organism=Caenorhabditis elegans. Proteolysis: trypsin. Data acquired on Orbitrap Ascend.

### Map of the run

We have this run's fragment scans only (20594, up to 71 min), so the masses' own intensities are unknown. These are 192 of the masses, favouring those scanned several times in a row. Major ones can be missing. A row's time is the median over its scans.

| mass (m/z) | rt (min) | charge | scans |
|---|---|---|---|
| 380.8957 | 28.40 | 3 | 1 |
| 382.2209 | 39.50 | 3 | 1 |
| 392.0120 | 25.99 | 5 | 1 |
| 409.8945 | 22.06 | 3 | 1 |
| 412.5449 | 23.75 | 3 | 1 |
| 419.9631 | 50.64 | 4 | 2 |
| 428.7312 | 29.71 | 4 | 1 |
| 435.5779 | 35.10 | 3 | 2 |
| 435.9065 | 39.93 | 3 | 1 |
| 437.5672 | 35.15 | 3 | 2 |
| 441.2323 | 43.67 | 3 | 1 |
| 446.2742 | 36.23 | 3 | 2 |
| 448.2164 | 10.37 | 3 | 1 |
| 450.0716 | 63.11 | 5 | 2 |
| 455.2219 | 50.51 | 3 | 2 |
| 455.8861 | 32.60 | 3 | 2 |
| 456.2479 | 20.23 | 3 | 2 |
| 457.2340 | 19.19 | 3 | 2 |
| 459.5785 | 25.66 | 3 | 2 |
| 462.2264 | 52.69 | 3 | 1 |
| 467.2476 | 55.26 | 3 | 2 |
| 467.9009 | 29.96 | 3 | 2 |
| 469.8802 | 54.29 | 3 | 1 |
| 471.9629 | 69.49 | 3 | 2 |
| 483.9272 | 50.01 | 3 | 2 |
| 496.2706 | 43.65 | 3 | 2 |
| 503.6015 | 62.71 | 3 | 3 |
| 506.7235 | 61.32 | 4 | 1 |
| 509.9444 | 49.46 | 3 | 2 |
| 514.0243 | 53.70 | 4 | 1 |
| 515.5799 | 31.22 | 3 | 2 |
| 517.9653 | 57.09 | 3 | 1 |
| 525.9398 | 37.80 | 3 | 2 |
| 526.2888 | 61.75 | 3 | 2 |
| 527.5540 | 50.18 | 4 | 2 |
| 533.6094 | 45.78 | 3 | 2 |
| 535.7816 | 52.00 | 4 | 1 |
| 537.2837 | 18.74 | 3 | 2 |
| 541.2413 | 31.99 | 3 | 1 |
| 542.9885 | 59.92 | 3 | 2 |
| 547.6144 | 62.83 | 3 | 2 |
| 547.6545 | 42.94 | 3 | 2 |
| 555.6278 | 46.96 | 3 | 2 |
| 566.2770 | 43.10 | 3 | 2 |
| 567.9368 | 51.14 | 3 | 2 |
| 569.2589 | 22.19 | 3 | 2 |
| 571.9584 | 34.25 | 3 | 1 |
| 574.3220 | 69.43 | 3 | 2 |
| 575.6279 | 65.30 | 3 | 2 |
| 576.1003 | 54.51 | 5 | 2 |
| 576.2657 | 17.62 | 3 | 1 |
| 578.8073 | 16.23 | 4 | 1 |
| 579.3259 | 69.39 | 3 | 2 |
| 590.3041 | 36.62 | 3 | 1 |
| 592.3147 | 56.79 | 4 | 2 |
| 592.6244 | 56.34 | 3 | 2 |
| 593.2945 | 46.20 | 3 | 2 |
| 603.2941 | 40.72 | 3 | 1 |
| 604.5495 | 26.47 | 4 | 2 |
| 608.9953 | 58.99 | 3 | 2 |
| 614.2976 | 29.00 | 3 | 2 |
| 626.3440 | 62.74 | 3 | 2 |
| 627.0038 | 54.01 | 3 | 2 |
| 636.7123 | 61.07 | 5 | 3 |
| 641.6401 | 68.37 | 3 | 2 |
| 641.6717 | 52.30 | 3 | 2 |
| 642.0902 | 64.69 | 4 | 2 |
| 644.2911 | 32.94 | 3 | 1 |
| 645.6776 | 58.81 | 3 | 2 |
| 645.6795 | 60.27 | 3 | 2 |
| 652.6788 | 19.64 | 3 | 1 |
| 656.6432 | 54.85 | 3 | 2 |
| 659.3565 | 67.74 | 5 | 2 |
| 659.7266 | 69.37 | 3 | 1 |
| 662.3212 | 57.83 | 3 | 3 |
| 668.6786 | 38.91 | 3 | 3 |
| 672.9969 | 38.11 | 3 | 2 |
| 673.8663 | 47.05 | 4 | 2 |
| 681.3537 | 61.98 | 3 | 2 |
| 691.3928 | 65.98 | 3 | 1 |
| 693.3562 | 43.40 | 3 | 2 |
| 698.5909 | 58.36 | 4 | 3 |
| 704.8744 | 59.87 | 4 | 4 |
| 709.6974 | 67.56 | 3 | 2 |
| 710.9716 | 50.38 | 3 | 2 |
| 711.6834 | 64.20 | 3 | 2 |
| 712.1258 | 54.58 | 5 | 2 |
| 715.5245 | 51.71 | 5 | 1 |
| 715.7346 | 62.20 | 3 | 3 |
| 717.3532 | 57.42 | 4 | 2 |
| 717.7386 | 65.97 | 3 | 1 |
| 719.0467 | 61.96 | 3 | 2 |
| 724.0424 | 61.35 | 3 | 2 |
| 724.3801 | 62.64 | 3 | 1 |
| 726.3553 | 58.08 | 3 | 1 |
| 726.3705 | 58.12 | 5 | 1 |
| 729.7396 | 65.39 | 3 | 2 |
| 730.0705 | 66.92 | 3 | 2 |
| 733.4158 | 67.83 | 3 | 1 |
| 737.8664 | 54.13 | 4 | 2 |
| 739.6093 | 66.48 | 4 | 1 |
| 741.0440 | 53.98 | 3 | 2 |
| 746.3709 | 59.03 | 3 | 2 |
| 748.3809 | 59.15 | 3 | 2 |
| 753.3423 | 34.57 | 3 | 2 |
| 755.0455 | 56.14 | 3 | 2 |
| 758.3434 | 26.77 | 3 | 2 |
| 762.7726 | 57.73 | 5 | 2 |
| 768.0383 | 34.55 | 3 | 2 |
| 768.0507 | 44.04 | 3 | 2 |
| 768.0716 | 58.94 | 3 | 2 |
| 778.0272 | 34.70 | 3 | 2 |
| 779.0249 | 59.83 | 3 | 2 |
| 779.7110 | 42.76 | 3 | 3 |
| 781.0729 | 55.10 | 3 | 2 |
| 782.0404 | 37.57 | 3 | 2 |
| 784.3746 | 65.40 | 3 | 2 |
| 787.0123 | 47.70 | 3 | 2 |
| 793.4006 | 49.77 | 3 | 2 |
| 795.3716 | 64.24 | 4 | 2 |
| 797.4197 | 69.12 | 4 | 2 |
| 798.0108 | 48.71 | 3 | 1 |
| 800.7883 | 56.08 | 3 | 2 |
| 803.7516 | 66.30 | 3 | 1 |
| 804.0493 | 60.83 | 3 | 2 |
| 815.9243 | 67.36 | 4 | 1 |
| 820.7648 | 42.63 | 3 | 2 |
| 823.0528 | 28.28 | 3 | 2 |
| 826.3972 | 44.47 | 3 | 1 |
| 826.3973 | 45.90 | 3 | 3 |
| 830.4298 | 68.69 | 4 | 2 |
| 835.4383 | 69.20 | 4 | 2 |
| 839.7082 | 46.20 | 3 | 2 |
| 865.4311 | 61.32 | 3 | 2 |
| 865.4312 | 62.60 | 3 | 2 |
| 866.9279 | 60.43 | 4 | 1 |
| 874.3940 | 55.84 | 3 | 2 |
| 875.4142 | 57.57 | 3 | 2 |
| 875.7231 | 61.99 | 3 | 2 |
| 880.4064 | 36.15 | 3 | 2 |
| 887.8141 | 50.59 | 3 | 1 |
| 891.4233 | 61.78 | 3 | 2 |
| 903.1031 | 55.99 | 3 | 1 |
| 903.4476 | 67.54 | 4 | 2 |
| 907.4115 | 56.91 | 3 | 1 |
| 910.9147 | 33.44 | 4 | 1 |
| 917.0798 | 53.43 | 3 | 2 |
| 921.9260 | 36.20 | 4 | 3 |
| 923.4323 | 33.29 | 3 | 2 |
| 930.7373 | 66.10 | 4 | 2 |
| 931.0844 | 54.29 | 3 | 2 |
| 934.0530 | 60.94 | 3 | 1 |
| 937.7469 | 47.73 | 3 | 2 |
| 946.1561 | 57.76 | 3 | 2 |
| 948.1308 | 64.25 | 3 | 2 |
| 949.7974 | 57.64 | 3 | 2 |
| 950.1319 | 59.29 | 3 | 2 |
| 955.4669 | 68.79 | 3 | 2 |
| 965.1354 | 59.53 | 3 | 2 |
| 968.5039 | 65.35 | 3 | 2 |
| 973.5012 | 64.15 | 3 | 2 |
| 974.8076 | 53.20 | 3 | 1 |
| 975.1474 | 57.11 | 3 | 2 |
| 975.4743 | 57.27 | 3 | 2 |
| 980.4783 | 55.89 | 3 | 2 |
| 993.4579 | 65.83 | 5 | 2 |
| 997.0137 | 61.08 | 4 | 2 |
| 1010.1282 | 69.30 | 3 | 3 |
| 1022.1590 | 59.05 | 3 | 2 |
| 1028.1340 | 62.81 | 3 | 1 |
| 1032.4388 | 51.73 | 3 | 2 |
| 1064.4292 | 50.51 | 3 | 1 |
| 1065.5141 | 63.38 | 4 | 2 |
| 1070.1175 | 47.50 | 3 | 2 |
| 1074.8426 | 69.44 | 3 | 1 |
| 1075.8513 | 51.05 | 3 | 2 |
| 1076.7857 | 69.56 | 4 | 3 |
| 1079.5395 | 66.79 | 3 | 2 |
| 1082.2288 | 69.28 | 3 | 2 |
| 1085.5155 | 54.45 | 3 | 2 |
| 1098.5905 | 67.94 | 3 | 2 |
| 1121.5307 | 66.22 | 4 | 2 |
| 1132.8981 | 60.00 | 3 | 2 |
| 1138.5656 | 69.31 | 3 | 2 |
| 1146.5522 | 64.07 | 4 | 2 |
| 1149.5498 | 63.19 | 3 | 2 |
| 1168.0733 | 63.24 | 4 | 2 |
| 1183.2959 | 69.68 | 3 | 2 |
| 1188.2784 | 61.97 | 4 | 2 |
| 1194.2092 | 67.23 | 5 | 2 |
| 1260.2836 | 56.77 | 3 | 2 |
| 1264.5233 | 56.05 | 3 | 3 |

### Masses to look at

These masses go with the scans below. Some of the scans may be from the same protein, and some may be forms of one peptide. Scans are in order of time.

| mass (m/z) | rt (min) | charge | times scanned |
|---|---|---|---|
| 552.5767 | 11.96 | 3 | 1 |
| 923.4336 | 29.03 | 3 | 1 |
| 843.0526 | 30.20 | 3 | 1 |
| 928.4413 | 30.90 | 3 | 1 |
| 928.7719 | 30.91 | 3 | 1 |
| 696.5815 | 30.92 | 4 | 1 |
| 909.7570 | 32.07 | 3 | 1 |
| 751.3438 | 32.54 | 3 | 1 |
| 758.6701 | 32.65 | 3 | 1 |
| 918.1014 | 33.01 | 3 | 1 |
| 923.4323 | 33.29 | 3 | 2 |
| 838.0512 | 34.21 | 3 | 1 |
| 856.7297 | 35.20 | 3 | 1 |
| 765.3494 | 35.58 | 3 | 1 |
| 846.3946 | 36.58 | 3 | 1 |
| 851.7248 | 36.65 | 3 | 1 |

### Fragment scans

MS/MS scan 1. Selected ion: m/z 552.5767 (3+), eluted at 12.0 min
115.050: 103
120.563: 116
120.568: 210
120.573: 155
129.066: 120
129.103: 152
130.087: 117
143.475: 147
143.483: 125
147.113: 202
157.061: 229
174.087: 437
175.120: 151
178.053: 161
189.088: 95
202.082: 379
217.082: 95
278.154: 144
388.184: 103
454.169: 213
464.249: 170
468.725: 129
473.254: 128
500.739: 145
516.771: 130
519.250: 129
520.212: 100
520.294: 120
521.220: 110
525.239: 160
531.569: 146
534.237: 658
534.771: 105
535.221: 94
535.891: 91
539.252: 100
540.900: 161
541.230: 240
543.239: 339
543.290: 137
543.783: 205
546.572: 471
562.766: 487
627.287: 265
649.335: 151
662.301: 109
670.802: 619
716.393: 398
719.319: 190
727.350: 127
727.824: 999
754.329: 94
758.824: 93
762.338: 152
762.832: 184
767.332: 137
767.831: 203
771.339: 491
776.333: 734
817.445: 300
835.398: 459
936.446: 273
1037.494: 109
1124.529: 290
Proposed peptide: NSNSESTTGEENKMK
Conf.: 0.99
Also possible: none
Ion assignments: y1-H2O 129.103; y1-NH3 130.087; y1 147.113; a2 174.087; int. ST 189.088; b2 202.082; int. SE 217.082; y2 278.154; y8++ 468.725; y9++ 519.250; y4 520.294; precursor-H2O+++ 546.572; y10++ 562.766; y11++ 627.287; y5 649.335; y12++ 670.802; y13-NH3++ 719.319; y13++ 727.824; y14-H2O++ 762.338; y14-NH3++ 762.832; y14++ 771.339; y7 835.398; y8 936.446; y9 1037.494; y10 1124.529

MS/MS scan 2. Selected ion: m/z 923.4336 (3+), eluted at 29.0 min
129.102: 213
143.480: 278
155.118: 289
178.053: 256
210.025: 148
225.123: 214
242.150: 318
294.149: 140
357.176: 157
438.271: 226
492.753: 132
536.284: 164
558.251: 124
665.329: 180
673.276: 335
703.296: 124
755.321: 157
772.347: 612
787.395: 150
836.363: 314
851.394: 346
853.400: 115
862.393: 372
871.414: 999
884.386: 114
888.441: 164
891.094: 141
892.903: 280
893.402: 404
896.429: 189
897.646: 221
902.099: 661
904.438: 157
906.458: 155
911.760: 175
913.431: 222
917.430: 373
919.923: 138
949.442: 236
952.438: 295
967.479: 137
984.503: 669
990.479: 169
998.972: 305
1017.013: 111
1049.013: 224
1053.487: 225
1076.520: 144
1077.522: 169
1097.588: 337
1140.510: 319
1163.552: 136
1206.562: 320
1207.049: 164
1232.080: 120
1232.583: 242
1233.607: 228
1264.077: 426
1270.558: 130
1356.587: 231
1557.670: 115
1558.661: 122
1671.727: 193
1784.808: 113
Proposed peptide: [+26.0157]-SKDSNDVVILNSNSESTTGEENKM[+15.9949]K
Conf.: 0.85
Also possible: none
Ion assignments: y1-H2O 129.102; b2-NH3 225.123; b2 242.150; y2 294.149; b3 357.176; b9++ 492.753; y4 536.284; b5 558.251; y5 665.329; b6 673.276; b7-NH3 755.321; b7 772.347; y7-CH4SO 787.395; y15++ 836.363; y7 851.394; b8-H2O 853.400; b8 871.414; y16-NH3++ 884.386; y8-CH4SO 888.441; y16++ 892.903; y16++ 13C 893.402; precursor-CH4SO+++ 902.099; precursor-H2O+++ 917.430; y17++ 949.442; y8 952.438; b9-NH3 967.479; b9 984.503; y18++ 998.972; y9 1053.487; y10-CH4SO 1076.520; y10-CH4SO 13C 1077.522; b10 1097.588; y10 1140.510; y22++ 1206.562; y23-CH4SO++ 1232.080; y23-CH4SO++ 13C 1232.583; y23++ 1264.077; y12 1356.587; y14 1557.670; y14 13C 1558.661; y15 1671.727; y16 1784.808

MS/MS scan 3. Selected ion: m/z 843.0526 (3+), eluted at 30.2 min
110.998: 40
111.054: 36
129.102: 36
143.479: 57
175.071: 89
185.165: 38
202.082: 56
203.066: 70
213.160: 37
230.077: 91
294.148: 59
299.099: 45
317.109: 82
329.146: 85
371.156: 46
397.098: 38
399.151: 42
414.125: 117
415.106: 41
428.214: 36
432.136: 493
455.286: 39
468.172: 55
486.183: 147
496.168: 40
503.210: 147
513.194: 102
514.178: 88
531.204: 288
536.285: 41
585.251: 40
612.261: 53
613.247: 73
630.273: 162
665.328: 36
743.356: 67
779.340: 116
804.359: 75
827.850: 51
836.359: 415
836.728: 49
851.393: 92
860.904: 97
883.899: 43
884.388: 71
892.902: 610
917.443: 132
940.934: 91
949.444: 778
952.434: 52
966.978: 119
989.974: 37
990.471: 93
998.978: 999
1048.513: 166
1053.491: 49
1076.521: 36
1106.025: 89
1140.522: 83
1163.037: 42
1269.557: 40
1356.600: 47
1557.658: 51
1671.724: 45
Relative to scan 2, this peptide measures about 241.14 Da lighter. The peaks in common include that scan's y10, y12, y14, y15, y15++, y16++, y17++ and y18++. Moved by the same mass: that scan's b5 to 317.109 (b3 here), b6 to 432.136 (b4 here), b7 to 531.204 (b5 here), b8 to 630.273 (b6 here), b9 to 743.356 (b7 here).
Proposed peptide: DSNDVVILNSNSESTTGEENKM[+15.9949]K
Conf.: 0.99
Also possible: none
Ion assignments: y1-H2O 129.102; a2 175.071; int. VI-CO 185.165; int. SN 202.082; b2 203.066; int. VI 213.160; int. ND 230.077; y2 294.148; b3-H2O 299.099; b3 317.109; int. NDV 329.146; b4-H2O 414.125; b4-NH3 415.106; int. NDVV 428.214; b4 432.136; a5 503.210; b5-H2O 513.194; b5-NH3 514.178; b5 531.204; y4 536.285; b6-H2O 612.261; b6-NH3 613.247; b6 630.273; y5 665.328; b7 743.356; y14++ 779.340; y15-CH4SO++ 804.359; y15-NH3++ 827.850; y15++ 836.359; y7 851.393; y16-CH4SO++ 860.904; y16-H2O++ 883.899; y16-NH3++ 884.388; y16++ 892.902; y17-CH4SO++ 917.443; y17-NH3++ 940.934; y17++ 949.444; y8 952.434; y18-CH4SO++ 966.978; y18-H2O++ 989.974; y18-NH3++ 990.471; y18++ 998.978; y19++ 1048.513; y9 1053.491; y10-CH4SO 1076.521; y20++ 1106.025; y10 1140.522; y21++ 1163.037; y11 1269.557; y12 1356.600; y14 1557.658; y15 1671.724

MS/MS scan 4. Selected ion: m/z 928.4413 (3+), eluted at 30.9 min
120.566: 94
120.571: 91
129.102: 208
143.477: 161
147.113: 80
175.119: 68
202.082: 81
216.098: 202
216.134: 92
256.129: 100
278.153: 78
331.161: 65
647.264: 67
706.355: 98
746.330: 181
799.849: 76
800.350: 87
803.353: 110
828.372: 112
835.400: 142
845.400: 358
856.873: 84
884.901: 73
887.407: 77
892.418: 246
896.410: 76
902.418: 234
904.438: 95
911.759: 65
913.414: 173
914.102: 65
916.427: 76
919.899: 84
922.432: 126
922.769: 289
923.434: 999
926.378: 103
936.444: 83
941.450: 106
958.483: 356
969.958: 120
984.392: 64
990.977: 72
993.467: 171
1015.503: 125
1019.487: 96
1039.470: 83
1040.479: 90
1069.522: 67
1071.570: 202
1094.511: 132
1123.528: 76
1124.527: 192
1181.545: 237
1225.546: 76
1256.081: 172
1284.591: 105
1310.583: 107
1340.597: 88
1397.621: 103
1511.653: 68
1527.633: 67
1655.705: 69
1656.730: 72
Proposed peptide: SKDSNDVVILNSNSESTTGEENK[+57.0215]MK
Conf.: 0.50
Also possible: SKDSNDVVILNSNSESTTGEE[+57.0215]NKMK, probability 0.20
These differ only in where the modification sits.
Ion assignments, taking the likeliest candidate: y1-H2O 129.102; y1 147.113; int. SN 202.082; b2 216.134; y2 278.153; b3 331.161; b6 647.264; y5 706.355; b7 746.330; y14++ 799.849; y14++ 13C 800.350; b8-NH3 828.372; y6 835.400; b8 845.400; y15++ 856.873; b17-NH3++ 887.407; y7 892.418; y16++ 913.414; precursor-H2O+++ 922.432; precursor-NH3+++ 922.769; b9-NH3 941.450; b9 958.483; y17++ 969.958; y8 993.467; y18++ 1019.487; b20++ 1039.470; b10 1071.570; y9 1094.511; y10 1181.545; y23++ 1284.591; y11 1310.583; y12 1397.621; y13 1511.653

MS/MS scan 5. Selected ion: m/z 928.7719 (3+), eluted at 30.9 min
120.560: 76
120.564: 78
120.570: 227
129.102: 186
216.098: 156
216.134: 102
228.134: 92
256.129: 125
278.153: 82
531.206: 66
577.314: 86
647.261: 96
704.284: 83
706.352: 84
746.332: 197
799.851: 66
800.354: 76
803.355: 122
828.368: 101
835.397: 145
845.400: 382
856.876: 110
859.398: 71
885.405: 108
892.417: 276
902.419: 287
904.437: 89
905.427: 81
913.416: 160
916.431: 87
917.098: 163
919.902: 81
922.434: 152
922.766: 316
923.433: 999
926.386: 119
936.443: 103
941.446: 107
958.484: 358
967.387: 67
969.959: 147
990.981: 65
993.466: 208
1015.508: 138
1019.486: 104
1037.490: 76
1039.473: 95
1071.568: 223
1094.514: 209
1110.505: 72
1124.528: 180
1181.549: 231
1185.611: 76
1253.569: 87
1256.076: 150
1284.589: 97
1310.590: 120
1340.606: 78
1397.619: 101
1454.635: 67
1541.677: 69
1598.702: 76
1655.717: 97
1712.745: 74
Proposed peptide: SKDSNDVVILNSNSESTTGEENK[+42.0106]M[+15.9949]K
Conf.: 0.25
Also possible: SKDSNDVVILNSNSESTTGEENKM[+15.9949]K[+42.0106], probability 0.10
These differ only in where the modification sits.
Ion assignments, taking the likeliest candidate: y1-H2O 129.102; b2 216.134; b6 647.261; b7 746.332; b8-NH3 828.368; b8 845.400; precursor-H2O+++ 922.766; b9 958.484; b20++ 1039.473; b10 1071.568; b11 1185.611; b24-H2O++ 1310.590; y24-NH3++ 1340.606

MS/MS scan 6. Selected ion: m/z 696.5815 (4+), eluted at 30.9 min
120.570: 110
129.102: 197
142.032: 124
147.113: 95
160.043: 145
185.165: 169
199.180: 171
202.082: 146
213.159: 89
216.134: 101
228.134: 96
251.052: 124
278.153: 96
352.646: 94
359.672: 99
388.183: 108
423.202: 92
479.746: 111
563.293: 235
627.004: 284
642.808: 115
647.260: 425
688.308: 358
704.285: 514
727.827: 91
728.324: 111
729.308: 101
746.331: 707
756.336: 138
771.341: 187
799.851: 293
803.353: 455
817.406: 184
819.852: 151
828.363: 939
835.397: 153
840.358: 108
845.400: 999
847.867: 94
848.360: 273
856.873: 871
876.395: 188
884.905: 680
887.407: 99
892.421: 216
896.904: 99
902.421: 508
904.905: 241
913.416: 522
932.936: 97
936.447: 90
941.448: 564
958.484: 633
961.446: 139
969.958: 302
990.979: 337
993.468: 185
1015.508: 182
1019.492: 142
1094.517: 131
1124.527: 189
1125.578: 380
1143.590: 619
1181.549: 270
Proposed peptide: SKDSNDVVILNSNSESTTGEENK[+57.0215]MK
Conf.: 0.40
Also possible: SKDSNDVVILNSNSESTTGEE[+57.0215]NKMK, probability 0.15; SKDSNDVVILNSNSESTTGE[+57.0215]ENKMK, probability 0.15
These differ only in where the modification sits.
Ion assignments, taking the likeliest candidate: y1-H2O 129.102; y1 147.113; int. VI-CO 185.165; int. SN 202.082; int. VI 213.159; b2 216.134; int. LN 228.134; y2 278.153; b8++ 423.202; b9++ 479.746; b6 647.260; b7-H2O 728.324; b7-NH3 729.308; b7 746.331; y13++ 756.336; y14++ 799.851; a8 817.406; y6 835.397; b8 845.400; y15-H2O++ 847.867; y15-NH3++ 848.360; y15++ 856.873; b17-NH3++ 887.407; y7 892.421; y16-NH3++ 904.905; y16++ 913.416; b9 958.484; y17-NH3++ 961.446; y17++ 969.958; y8 993.468; y18++ 1019.492; y9 1094.517; y10 1181.549

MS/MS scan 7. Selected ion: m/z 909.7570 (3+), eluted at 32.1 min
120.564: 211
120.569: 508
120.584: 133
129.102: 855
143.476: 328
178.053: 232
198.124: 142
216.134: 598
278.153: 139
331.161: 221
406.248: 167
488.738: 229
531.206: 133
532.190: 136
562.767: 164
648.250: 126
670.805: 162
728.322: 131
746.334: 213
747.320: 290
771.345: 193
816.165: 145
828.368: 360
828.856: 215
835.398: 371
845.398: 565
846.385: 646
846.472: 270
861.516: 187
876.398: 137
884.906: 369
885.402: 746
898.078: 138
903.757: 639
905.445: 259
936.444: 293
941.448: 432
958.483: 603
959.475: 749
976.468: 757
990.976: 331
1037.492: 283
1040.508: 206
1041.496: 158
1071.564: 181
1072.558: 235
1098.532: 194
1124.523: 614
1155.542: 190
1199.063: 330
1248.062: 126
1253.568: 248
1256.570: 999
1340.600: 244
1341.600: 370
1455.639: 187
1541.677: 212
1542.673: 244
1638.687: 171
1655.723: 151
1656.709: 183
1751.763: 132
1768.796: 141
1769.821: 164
Relative to scan 1, the neutral mass is about 1071.54 Da heavier. Shared peaks include scan 1's y2, y7, y8, y9, y10, y10++, y12++ and y14++.
Proposed peptide: SKDSN[+0.9840]DVVILNSNSESTTGEENKMK
Conf.: 0.90
Also possible: none
Ion assignments: y1-H2O 129.102; b2-H2O 198.124; b2 216.134; y2 278.153; b3 331.161; y3 406.248; y10++ 562.767; b6 648.250; y12++ 670.805; b7 747.320; y14++ 771.345; y15++ 828.368; y7 835.398; b8 846.385; y16-NH3++ 876.398; y16++ 884.906; y16++ 13C 885.402; precursor-H2O+++ 903.757; y8 936.444; y17++ 941.448; b9 959.475; y18++ 990.976; y9 1037.492; y19++ 1040.508; b10 1072.558; y10 1124.523; y21++ 1155.542; y22++ 1199.063; y23-NH3++ 1248.062; y11 1253.568; y23++ 1256.570; y12 1340.600; y12 13C 1341.600; y14 1541.677; y14 13C 1542.673; y15-NH3 1638.687; y15 1655.723; y16-NH3 1751.763; y16 1768.796

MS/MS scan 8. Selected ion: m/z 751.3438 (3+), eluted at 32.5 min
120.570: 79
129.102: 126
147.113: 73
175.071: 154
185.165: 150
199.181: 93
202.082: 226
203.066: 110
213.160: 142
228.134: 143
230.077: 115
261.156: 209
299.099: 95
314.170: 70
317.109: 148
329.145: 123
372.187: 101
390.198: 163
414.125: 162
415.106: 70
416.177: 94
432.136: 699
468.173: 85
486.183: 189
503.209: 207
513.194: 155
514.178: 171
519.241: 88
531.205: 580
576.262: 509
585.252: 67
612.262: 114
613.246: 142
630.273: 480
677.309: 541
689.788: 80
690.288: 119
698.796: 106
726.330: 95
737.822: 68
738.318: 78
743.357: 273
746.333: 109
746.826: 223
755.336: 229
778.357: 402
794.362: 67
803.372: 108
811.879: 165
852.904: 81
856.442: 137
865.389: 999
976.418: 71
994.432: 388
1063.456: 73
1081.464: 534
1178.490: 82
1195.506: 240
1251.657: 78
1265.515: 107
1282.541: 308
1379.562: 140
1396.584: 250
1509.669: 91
Against scan 3, the neutral mass is about 275.13 Da lighter. Recurring here: that scan's b2, b3, b4, b5, b6 and b7. Moved by the same mass: scan 3's y4 to 261.156 (y2 here), y5 to 390.198 (y3 here), y7 to 576.262 (y5 here), y8 to 677.309 (y6 here), y9 to 778.357 (y7 here).
Proposed peptide: DSNDVVILNSNSESTTGEENK
Conf.: 0.99
Also possible: none
Ion assignments: y1-H2O 129.102; y1 147.113; a2 175.071; int. VI-CO 185.165; int. SN 202.082; b2 203.066; int. VI 213.160; int. LN 228.134; int. ND 230.077; y2 261.156; b3-H2O 299.099; int. DVV 314.170; b3 317.109; int. NDV 329.145; y3-H2O 372.187; y3 390.198; b4-H2O 414.125; b4-NH3 415.106; int. SNDV 416.177; b4 432.136; a5 503.209; b5-H2O 513.194; b5-NH3 514.178; y4 519.241; b5 531.205; y5 576.262; b6-H2O 612.262; b6-NH3 613.246; b6 630.273; y6 677.309; y13-H2O++ 689.788; y13-H2O++ 13C 690.288; y13++ 698.796; b7-NH3 726.330; b7 743.357; y14-H2O++ 746.333; y14-NH3++ 746.826; y14++ 755.336; y7 778.357; y15-NH3++ 803.372; y15++ 811.879; y16-NH3++ 852.904; b8 856.442; y8 865.389; y9-H2O 976.418; y9 994.432; y10-H2O 1063.456; y10 1081.464; y11-NH3 1178.490; y11 1195.506; y12-NH3 1265.515; y12 1282.541; y13-NH3 1379.562; y13 1396.584; y14 1509.669

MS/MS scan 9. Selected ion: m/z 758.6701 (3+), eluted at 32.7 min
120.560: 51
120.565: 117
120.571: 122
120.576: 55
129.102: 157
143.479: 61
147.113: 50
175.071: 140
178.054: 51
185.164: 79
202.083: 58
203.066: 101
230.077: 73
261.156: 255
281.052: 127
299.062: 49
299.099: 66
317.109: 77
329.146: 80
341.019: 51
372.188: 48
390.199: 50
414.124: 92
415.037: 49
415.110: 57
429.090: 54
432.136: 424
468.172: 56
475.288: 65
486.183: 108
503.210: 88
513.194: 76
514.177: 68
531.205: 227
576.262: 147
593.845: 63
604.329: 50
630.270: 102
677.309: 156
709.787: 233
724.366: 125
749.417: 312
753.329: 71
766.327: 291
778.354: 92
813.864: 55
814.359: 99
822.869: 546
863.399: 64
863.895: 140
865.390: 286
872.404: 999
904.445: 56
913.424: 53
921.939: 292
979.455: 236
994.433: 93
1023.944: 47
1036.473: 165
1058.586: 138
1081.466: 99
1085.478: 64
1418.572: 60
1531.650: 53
Proposed peptide: unidentified

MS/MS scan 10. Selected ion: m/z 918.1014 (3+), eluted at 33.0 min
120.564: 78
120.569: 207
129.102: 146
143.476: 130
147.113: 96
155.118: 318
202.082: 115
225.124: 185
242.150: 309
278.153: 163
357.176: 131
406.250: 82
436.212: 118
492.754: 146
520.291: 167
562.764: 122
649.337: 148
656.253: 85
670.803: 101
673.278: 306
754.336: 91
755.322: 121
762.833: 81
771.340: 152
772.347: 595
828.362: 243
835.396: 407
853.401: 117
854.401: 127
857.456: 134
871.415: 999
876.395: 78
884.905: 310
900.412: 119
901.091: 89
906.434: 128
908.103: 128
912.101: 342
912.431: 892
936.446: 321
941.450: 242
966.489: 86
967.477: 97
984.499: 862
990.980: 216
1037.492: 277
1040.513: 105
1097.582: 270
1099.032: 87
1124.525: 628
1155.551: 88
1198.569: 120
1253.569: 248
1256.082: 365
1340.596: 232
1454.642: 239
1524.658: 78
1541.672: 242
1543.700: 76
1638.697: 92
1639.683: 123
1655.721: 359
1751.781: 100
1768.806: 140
Compared with scan 2, the neutral mass is about 16.00 Da lighter. The peaks in common include scan 2's b2, b3, b6, b7, b8, b9, b9++ and b10. Shifted by that mass: that scan's y2 to 278.153, y4 to 520.291, y5 to 649.337, y7 to 835.396, y8 to 936.446.
Proposed peptide: [+26.0157]-SKDSNDVVILNSNSESTTGEENKMK
Conf.: 0.85
Also possible: none
Ion assignments: y1-H2O 129.102; y1 147.113; int. SN 202.082; b2-NH3 225.124; b2 242.150; y2 278.153; b3 357.176; y3 406.250; b8++ 436.212; b9++ 492.754; y4 520.291; y10++ 562.764; y5 649.337; b6-NH3 656.253; y12++ 670.803; b6 673.278; b7-H2O 754.336; b7-NH3 755.322; y14-NH3++ 762.833; y14++ 771.340; b7 772.347; y15++ 828.362; y7 835.396; b8-H2O 853.401; b8-H2O 13C 854.401; b8 871.415; y16-NH3++ 876.395; y16++ 884.905; b17-NH3++ 900.412; precursor-H2O+++ 912.101; precursor-NH3+++ 912.431; y8 936.446; y17++ 941.450; b9-H2O 966.489; b9-NH3 967.477; b9 984.499; y18++ 990.980; y9 1037.492; y19++ 1040.513; b10 1097.582; y10 1124.525; y22++ 1198.569; y11 1253.569; y23++ 1256.082; y12 1340.596; y13 1454.642; y14-NH3 1524.658; y14 1541.672; y15-NH3 1638.697; y15 1655.721; y16-NH3 1751.781; y16 1768.806

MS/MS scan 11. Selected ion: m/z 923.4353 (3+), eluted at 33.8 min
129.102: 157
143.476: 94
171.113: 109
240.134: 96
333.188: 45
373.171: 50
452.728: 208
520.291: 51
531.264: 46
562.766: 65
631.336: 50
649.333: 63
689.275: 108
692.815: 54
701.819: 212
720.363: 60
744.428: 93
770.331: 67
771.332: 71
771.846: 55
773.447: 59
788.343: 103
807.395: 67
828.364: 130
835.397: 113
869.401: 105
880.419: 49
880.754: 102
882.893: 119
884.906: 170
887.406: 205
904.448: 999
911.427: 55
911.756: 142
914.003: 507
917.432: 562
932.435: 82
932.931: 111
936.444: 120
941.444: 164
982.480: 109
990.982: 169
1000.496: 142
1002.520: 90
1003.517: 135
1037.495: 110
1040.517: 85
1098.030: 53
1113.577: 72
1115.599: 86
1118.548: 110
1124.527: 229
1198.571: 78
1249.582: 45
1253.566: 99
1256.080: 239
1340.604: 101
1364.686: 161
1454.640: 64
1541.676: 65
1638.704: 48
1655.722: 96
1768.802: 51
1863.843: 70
Relative to scan 10, this peptide measures about 16.00 Da heavier. The peaks in common include that scan's y15++, y16, y16++, y17++, y18++, y19++, y22++ and y23++. Moved by the same mass: that scan's b3 to 373.171, b6 to 689.275, b7 to 788.343, b8 to 887.406, b9 to 1000.496.
Proposed peptide: [+42.0106]-SKDSNDVVILNSNSESTTGEENKMK
Conf.: 0.85
Also possible: none
Ion assignments: y1-H2O 129.102; b2-H2O 240.134; b3 373.171; y4 520.291; y10++ 562.766; y5 649.333; b6 689.275; b7-H2O 770.331; b7 788.343; y15++ 828.364; y7 835.397; b8-H2O 869.401; y24+++ 880.419; y24+++ 13C 880.754; y16++ 884.906; b8 887.406; precursor-H2O+++ 917.432; y17-H2O++ 932.435; y17-NH3++ 932.931; y8 936.444; y17++ 941.444; b9-H2O 982.480; y18++ 990.982; b9 1000.496; y9 1037.495; y19++ 1040.517; y20++ 1098.030; b10 1113.577; y10 1124.527; y22++ 1198.571; y11 1253.566; y23++ 1256.080; y12 1340.604; y13 1454.640; y14 1541.676; y15-NH3 1638.704; y15 1655.722; y16 1768.802

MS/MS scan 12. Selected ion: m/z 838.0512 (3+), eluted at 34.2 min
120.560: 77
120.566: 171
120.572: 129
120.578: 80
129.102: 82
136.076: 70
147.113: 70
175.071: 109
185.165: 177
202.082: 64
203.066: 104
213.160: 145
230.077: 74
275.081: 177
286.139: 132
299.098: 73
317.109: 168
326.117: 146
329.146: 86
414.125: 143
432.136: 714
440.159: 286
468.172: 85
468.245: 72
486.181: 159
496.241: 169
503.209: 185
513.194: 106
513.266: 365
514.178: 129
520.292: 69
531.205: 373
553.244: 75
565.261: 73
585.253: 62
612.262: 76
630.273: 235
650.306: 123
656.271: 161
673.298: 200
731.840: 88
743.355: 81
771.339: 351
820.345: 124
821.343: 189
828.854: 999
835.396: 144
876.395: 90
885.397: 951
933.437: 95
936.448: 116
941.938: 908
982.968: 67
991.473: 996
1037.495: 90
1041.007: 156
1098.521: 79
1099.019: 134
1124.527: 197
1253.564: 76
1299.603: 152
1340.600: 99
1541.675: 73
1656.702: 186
Relative to scan 7, this peptide measures about 215.12 Da lighter. Recurring here: that scan's y7, y8, y9, y10, y11, y12, y14 and y14++.
Proposed peptide: DSNDVVILN[+0.9840]SNSESTTGEENKMK
Conf.: 0.98
Also possible: none
Ion assignments: y1-H2O 129.102; y1 147.113; a2 175.071; int. VI-CO 185.165; int. SN 202.082; b2 203.066; int. VI 213.160; int. ND 230.077; b3-H2O 299.098; b3 317.109; int. NDV 329.146; b4-H2O 414.125; b4 432.136; a5 503.209; b5-H2O 513.194; b5-NH3 514.178; y4 520.292; b5 531.205; b6-H2O 612.262; b6 630.273; b7 743.355; y14++ 771.339; y15-NH3++ 820.345; y15++ 828.854; y7 835.396; y16-H2O++ 876.395; y16++ 885.397; y8 936.448; y17++ 941.938; y18-NH3++ 982.968; y18++ 991.473; y9 1037.495; y19++ 1041.007; y20++ 1098.521; y20++ 13C 1099.019; y10 1124.527; y11 1253.564; y12 1340.600; y14 1541.675; y15 1656.702

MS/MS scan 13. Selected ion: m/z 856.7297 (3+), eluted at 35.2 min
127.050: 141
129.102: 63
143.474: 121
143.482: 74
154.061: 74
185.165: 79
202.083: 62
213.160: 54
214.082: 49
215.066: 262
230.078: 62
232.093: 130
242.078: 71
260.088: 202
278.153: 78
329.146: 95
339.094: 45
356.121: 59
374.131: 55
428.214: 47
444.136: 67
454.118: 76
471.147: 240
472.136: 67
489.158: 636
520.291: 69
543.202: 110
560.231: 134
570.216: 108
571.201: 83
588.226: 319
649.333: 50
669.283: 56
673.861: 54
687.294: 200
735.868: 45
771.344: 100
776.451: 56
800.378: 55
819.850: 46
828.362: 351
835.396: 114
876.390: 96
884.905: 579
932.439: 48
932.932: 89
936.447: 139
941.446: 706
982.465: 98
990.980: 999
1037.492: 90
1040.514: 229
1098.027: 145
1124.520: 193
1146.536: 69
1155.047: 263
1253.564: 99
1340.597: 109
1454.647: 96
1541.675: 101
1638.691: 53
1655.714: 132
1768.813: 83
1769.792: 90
Compared with scan 12, this peptide measures about 56.04 Da heavier. Shared peaks include scan 12's y7, y8, y9, y10, y11, y12, y14 and y14++.
Proposed peptide: D[+57.0215]SNDVVILNSNSESTTGEENKMK
Conf.: 0.65
Also possible: none
Ion assignments: y1-H2O 129.102; int. VI-CO 185.165; int. SN 202.083; int. VI 213.160; int. ND 230.078; a2 232.093; b2-H2O 242.078; b2 260.088; y2 278.153; int. NDV 329.146; b3-H2O 356.121; b3 374.131; int. NDVV 428.214; b4-H2O 471.147; b4-NH3 472.136; b4 489.158; y4 520.291; a5 560.231; b5-H2O 570.216; b5-NH3 571.201; b5 588.226; y5 649.333; b6-H2O 669.283; b6 687.294; y14++ 771.344; b7 800.378; y15-NH3++ 819.850; y15++ 828.362; y7 835.396; y16-NH3++ 876.390; y16++ 884.905; y17-H2O++ 932.439; y17-NH3++ 932.932; y8 936.447; y17++ 941.446; y18-NH3++ 982.465; y18++ 990.980; y9 1037.492; y19++ 1040.514; y20++ 1098.027; y10 1124.520; y21-NH3++ 1146.536; y21++ 1155.047; y11 1253.564; y12 1340.597; y13 1454.647; y14 1541.675; y15-NH3 1638.691; y15 1655.714; y16 1768.813

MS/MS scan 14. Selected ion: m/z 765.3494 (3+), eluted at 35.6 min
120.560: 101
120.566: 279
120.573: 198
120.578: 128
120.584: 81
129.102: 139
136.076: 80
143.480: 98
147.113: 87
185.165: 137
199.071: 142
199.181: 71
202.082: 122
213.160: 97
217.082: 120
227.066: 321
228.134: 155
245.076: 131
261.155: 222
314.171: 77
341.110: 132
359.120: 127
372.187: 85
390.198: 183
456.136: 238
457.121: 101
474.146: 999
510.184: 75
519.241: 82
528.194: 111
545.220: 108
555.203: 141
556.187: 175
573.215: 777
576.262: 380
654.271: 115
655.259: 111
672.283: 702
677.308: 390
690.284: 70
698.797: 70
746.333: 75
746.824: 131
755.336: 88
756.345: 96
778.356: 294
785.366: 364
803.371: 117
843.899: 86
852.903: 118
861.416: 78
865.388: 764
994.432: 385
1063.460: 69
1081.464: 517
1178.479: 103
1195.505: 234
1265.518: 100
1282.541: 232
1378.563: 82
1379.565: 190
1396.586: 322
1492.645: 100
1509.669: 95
Proposed peptide: [+42.0106]-DSNDVVILNSNSESTTGEENK
Conf.: 0.45
Also possible: none
Ion assignments: y1-H2O 129.102; y1 147.113; int. VI-CO 185.165; int. SN 202.082; int. VI 213.160; a2 217.082; b2-H2O 227.066; int. LN 228.134; b2 245.076; y2 261.155; int. DVV 314.171; b3-H2O 341.110; b3 359.120; y3-H2O 372.187; y3 390.198; b4-H2O 456.136; b4-NH3 457.121; b4 474.146; y4 519.241; a5 545.220; b5-H2O 555.203; b5-NH3 556.187; b5 573.215; y5 576.262; b6-H2O 654.271; b6-NH3 655.259; b6 672.283; y6 677.308; y13-NH3++ 690.284; y13++ 698.797; y14-H2O++ 746.333; y14-NH3++ 746.824; y14++ 755.336; y7 778.356; b7 785.366; y15-NH3++ 803.371; y16-NH3++ 852.903; y16++ 861.416; y8 865.388; y9 994.432; y10-H2O 1063.460; y10 1081.464; y11-NH3 1178.479; y11 1195.505; y12-NH3 1265.518; y12 1282.541; y13-H2O 1378.563; y13-NH3 1379.565; y13 1396.586; y14-NH3 1492.645; y14 1509.669

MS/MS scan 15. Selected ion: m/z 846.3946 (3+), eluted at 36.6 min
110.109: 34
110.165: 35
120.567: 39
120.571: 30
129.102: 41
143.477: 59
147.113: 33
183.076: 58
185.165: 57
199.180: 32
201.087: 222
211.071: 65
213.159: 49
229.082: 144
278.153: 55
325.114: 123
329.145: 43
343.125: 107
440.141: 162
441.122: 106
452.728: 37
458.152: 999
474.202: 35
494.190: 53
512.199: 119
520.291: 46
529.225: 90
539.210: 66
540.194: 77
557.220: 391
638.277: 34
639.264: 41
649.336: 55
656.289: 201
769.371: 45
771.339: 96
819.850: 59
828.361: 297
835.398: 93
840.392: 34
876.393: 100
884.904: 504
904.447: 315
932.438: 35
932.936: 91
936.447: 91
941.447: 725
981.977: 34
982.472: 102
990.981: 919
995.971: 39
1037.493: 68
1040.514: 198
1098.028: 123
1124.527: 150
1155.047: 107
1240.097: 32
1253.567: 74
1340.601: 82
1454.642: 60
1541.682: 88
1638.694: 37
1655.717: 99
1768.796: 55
Proposed peptide: [+26.0157]-DSNDVVILNSNSESTTGEENKMK
Conf.: 0.35
Also possible: none
Ion assignments: y1-H2O 129.102; y1 147.113; int. VI-CO 185.165; a2 201.087; b2-H2O 211.071; int. VI 213.159; b2 229.082; y2 278.153; b3-H2O 325.114; int. NDV 329.145; b3 343.125; b4-H2O 440.141; b4-NH3 441.122; b4 458.152; y4 520.291; a5 529.225; b5-H2O 539.210; b5-NH3 540.194; b5 557.220; b6-H2O 638.277; b6-NH3 639.264; y5 649.336; b6 656.289; b7 769.371; y14++ 771.339; y15-NH3++ 819.850; y15++ 828.361; y7 835.398; precursor-H2O+++ 840.392; y16-NH3++ 876.393; y16++ 884.904; y17-H2O++ 932.438; y17-NH3++ 932.936; y8 936.447; y17++ 941.447; y18-H2O++ 981.977; y18-NH3++ 982.472; y18++ 990.981; y9 1037.493; y19++ 1040.514; y20++ 1098.028; y10 1124.527; y21++ 1155.047; y11 1253.567; y12 1340.601; y13 1454.642; y14 1541.682; y15-NH3 1638.694; y15 1655.717; y16 1768.796

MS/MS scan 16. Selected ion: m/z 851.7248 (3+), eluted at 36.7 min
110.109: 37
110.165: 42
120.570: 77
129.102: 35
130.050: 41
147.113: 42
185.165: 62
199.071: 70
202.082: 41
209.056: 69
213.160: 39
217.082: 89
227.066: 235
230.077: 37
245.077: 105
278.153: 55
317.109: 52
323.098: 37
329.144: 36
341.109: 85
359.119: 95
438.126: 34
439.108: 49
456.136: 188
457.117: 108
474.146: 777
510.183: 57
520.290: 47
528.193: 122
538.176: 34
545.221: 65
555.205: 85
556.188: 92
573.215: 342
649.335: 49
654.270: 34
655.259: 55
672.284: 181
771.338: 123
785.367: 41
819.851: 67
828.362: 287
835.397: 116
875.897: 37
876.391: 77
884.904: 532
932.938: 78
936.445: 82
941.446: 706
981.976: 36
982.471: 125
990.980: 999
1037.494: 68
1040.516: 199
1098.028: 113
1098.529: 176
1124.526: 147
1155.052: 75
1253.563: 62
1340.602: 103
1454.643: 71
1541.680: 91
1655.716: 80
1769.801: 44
Proposed peptide: [+42.0106]-DSNDVVILNSNSESTTGEENKMK
Conf.: 0.40
Also possible: none
Ion assignments: y1-H2O 129.102; a1 130.050; y1 147.113; int. VI-CO 185.165; int. SN 202.082; int. VI 213.160; a2 217.082; b2-H2O 227.066; int. ND 230.077; b2 245.077; y2 278.153; int. SND 317.109; int. NDV 329.144; b3-H2O 341.109; b3 359.119; b4-H2O 456.136; b4-NH3 457.117; b4 474.146; y4 520.290; a5 545.221; b5-H2O 555.205; b5-NH3 556.188; b5 573.215; y5 649.335; b6-H2O 654.270; b6-NH3 655.259; b6 672.284; y14++ 771.338; b7 785.367; y15-NH3++ 819.851; y15++ 828.362; y7 835.397; y16-H2O++ 875.897; y16-NH3++ 876.391; y16++ 884.904; y17-NH3++ 932.938; y8 936.445; y17++ 941.446; y18-H2O++ 981.976; y18-NH3++ 982.471; y18++ 990.980; y9 1037.494; y19++ 1040.516; y20++ 1098.028; y20++ 13C 1098.529; y10 1124.526; y21++ 1155.052; y11 1253.563; y12 1340.602; y13 1454.643; y14 1541.680; y15 1655.716

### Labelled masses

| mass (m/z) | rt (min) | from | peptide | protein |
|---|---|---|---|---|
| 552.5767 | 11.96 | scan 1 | NSNSESTTGEENKMK | capg-1 |
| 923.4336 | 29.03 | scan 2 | [+26.0157]-SKDSNDVVILNSNSESTTGEENKM[+15.9949]K | capg-1 |
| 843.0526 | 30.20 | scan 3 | DSNDVVILNSNSESTTGEENKM[+15.9949]K | capg-1 |
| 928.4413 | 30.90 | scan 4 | SKDSNDVVILNSNSESTTGEENK[+57.0215]MK (uncertain) | capg-1, if the peptide is right |
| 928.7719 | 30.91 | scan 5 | SKDSNDVVILNSNSESTTGEENK[+42.0106]M[+15.9949]K (only a guess) | capg-1, if the peptide is right |
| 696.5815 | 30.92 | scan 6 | SKDSNDVVILNSNSESTTGEENK[+57.0215]MK (only a guess) | capg-1, if the peptide is right |
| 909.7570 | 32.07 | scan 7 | SKDSN[+0.9840]DVVILNSNSESTTGEENKMK | capg-1 |
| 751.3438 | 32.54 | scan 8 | DSNDVVILNSNSESTTGEENK | capg-1 |
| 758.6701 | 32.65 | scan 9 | unknown | - |
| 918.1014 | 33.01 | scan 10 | [+26.0157]-SKDSNDVVILNSNSESTTGEENKMK | capg-1 |
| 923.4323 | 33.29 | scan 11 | [+42.0106]-SKDSNDVVILNSNSESTTGEENKMK | capg-1 |
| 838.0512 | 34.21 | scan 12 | DSNDVVILN[+0.9840]SNSESTTGEENKMK | capg-1 |
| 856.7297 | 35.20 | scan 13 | D[+57.0215]SNDVVILNSNSESTTGEENKMK (uncertain) | capg-1, if the peptide is right |
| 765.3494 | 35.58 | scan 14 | [+42.0106]-DSNDVVILNSNSESTTGEENK (only a guess) | capg-1, if the peptide is right |
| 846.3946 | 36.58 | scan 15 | [+26.0157]-DSNDVVILNSNSESTTGEENKMK (only a guess) | capg-1, if the peptide is right |
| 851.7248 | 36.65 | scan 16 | [+42.0106]-DSNDVVILNSNSESTTGEENKMK (only a guess) | capg-1, if the peptide is right |

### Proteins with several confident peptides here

- Scans 1, 2, 3, 7, 8, 10, 11 and 12: 4 peptides of Condensin complex subunit capg-1 (capg-1, G5EFJ4). These scans cover residues 380-404 of its 1153 residues. Scans 4, 5, 6, 13, 14, 15 and 16 may belong here too.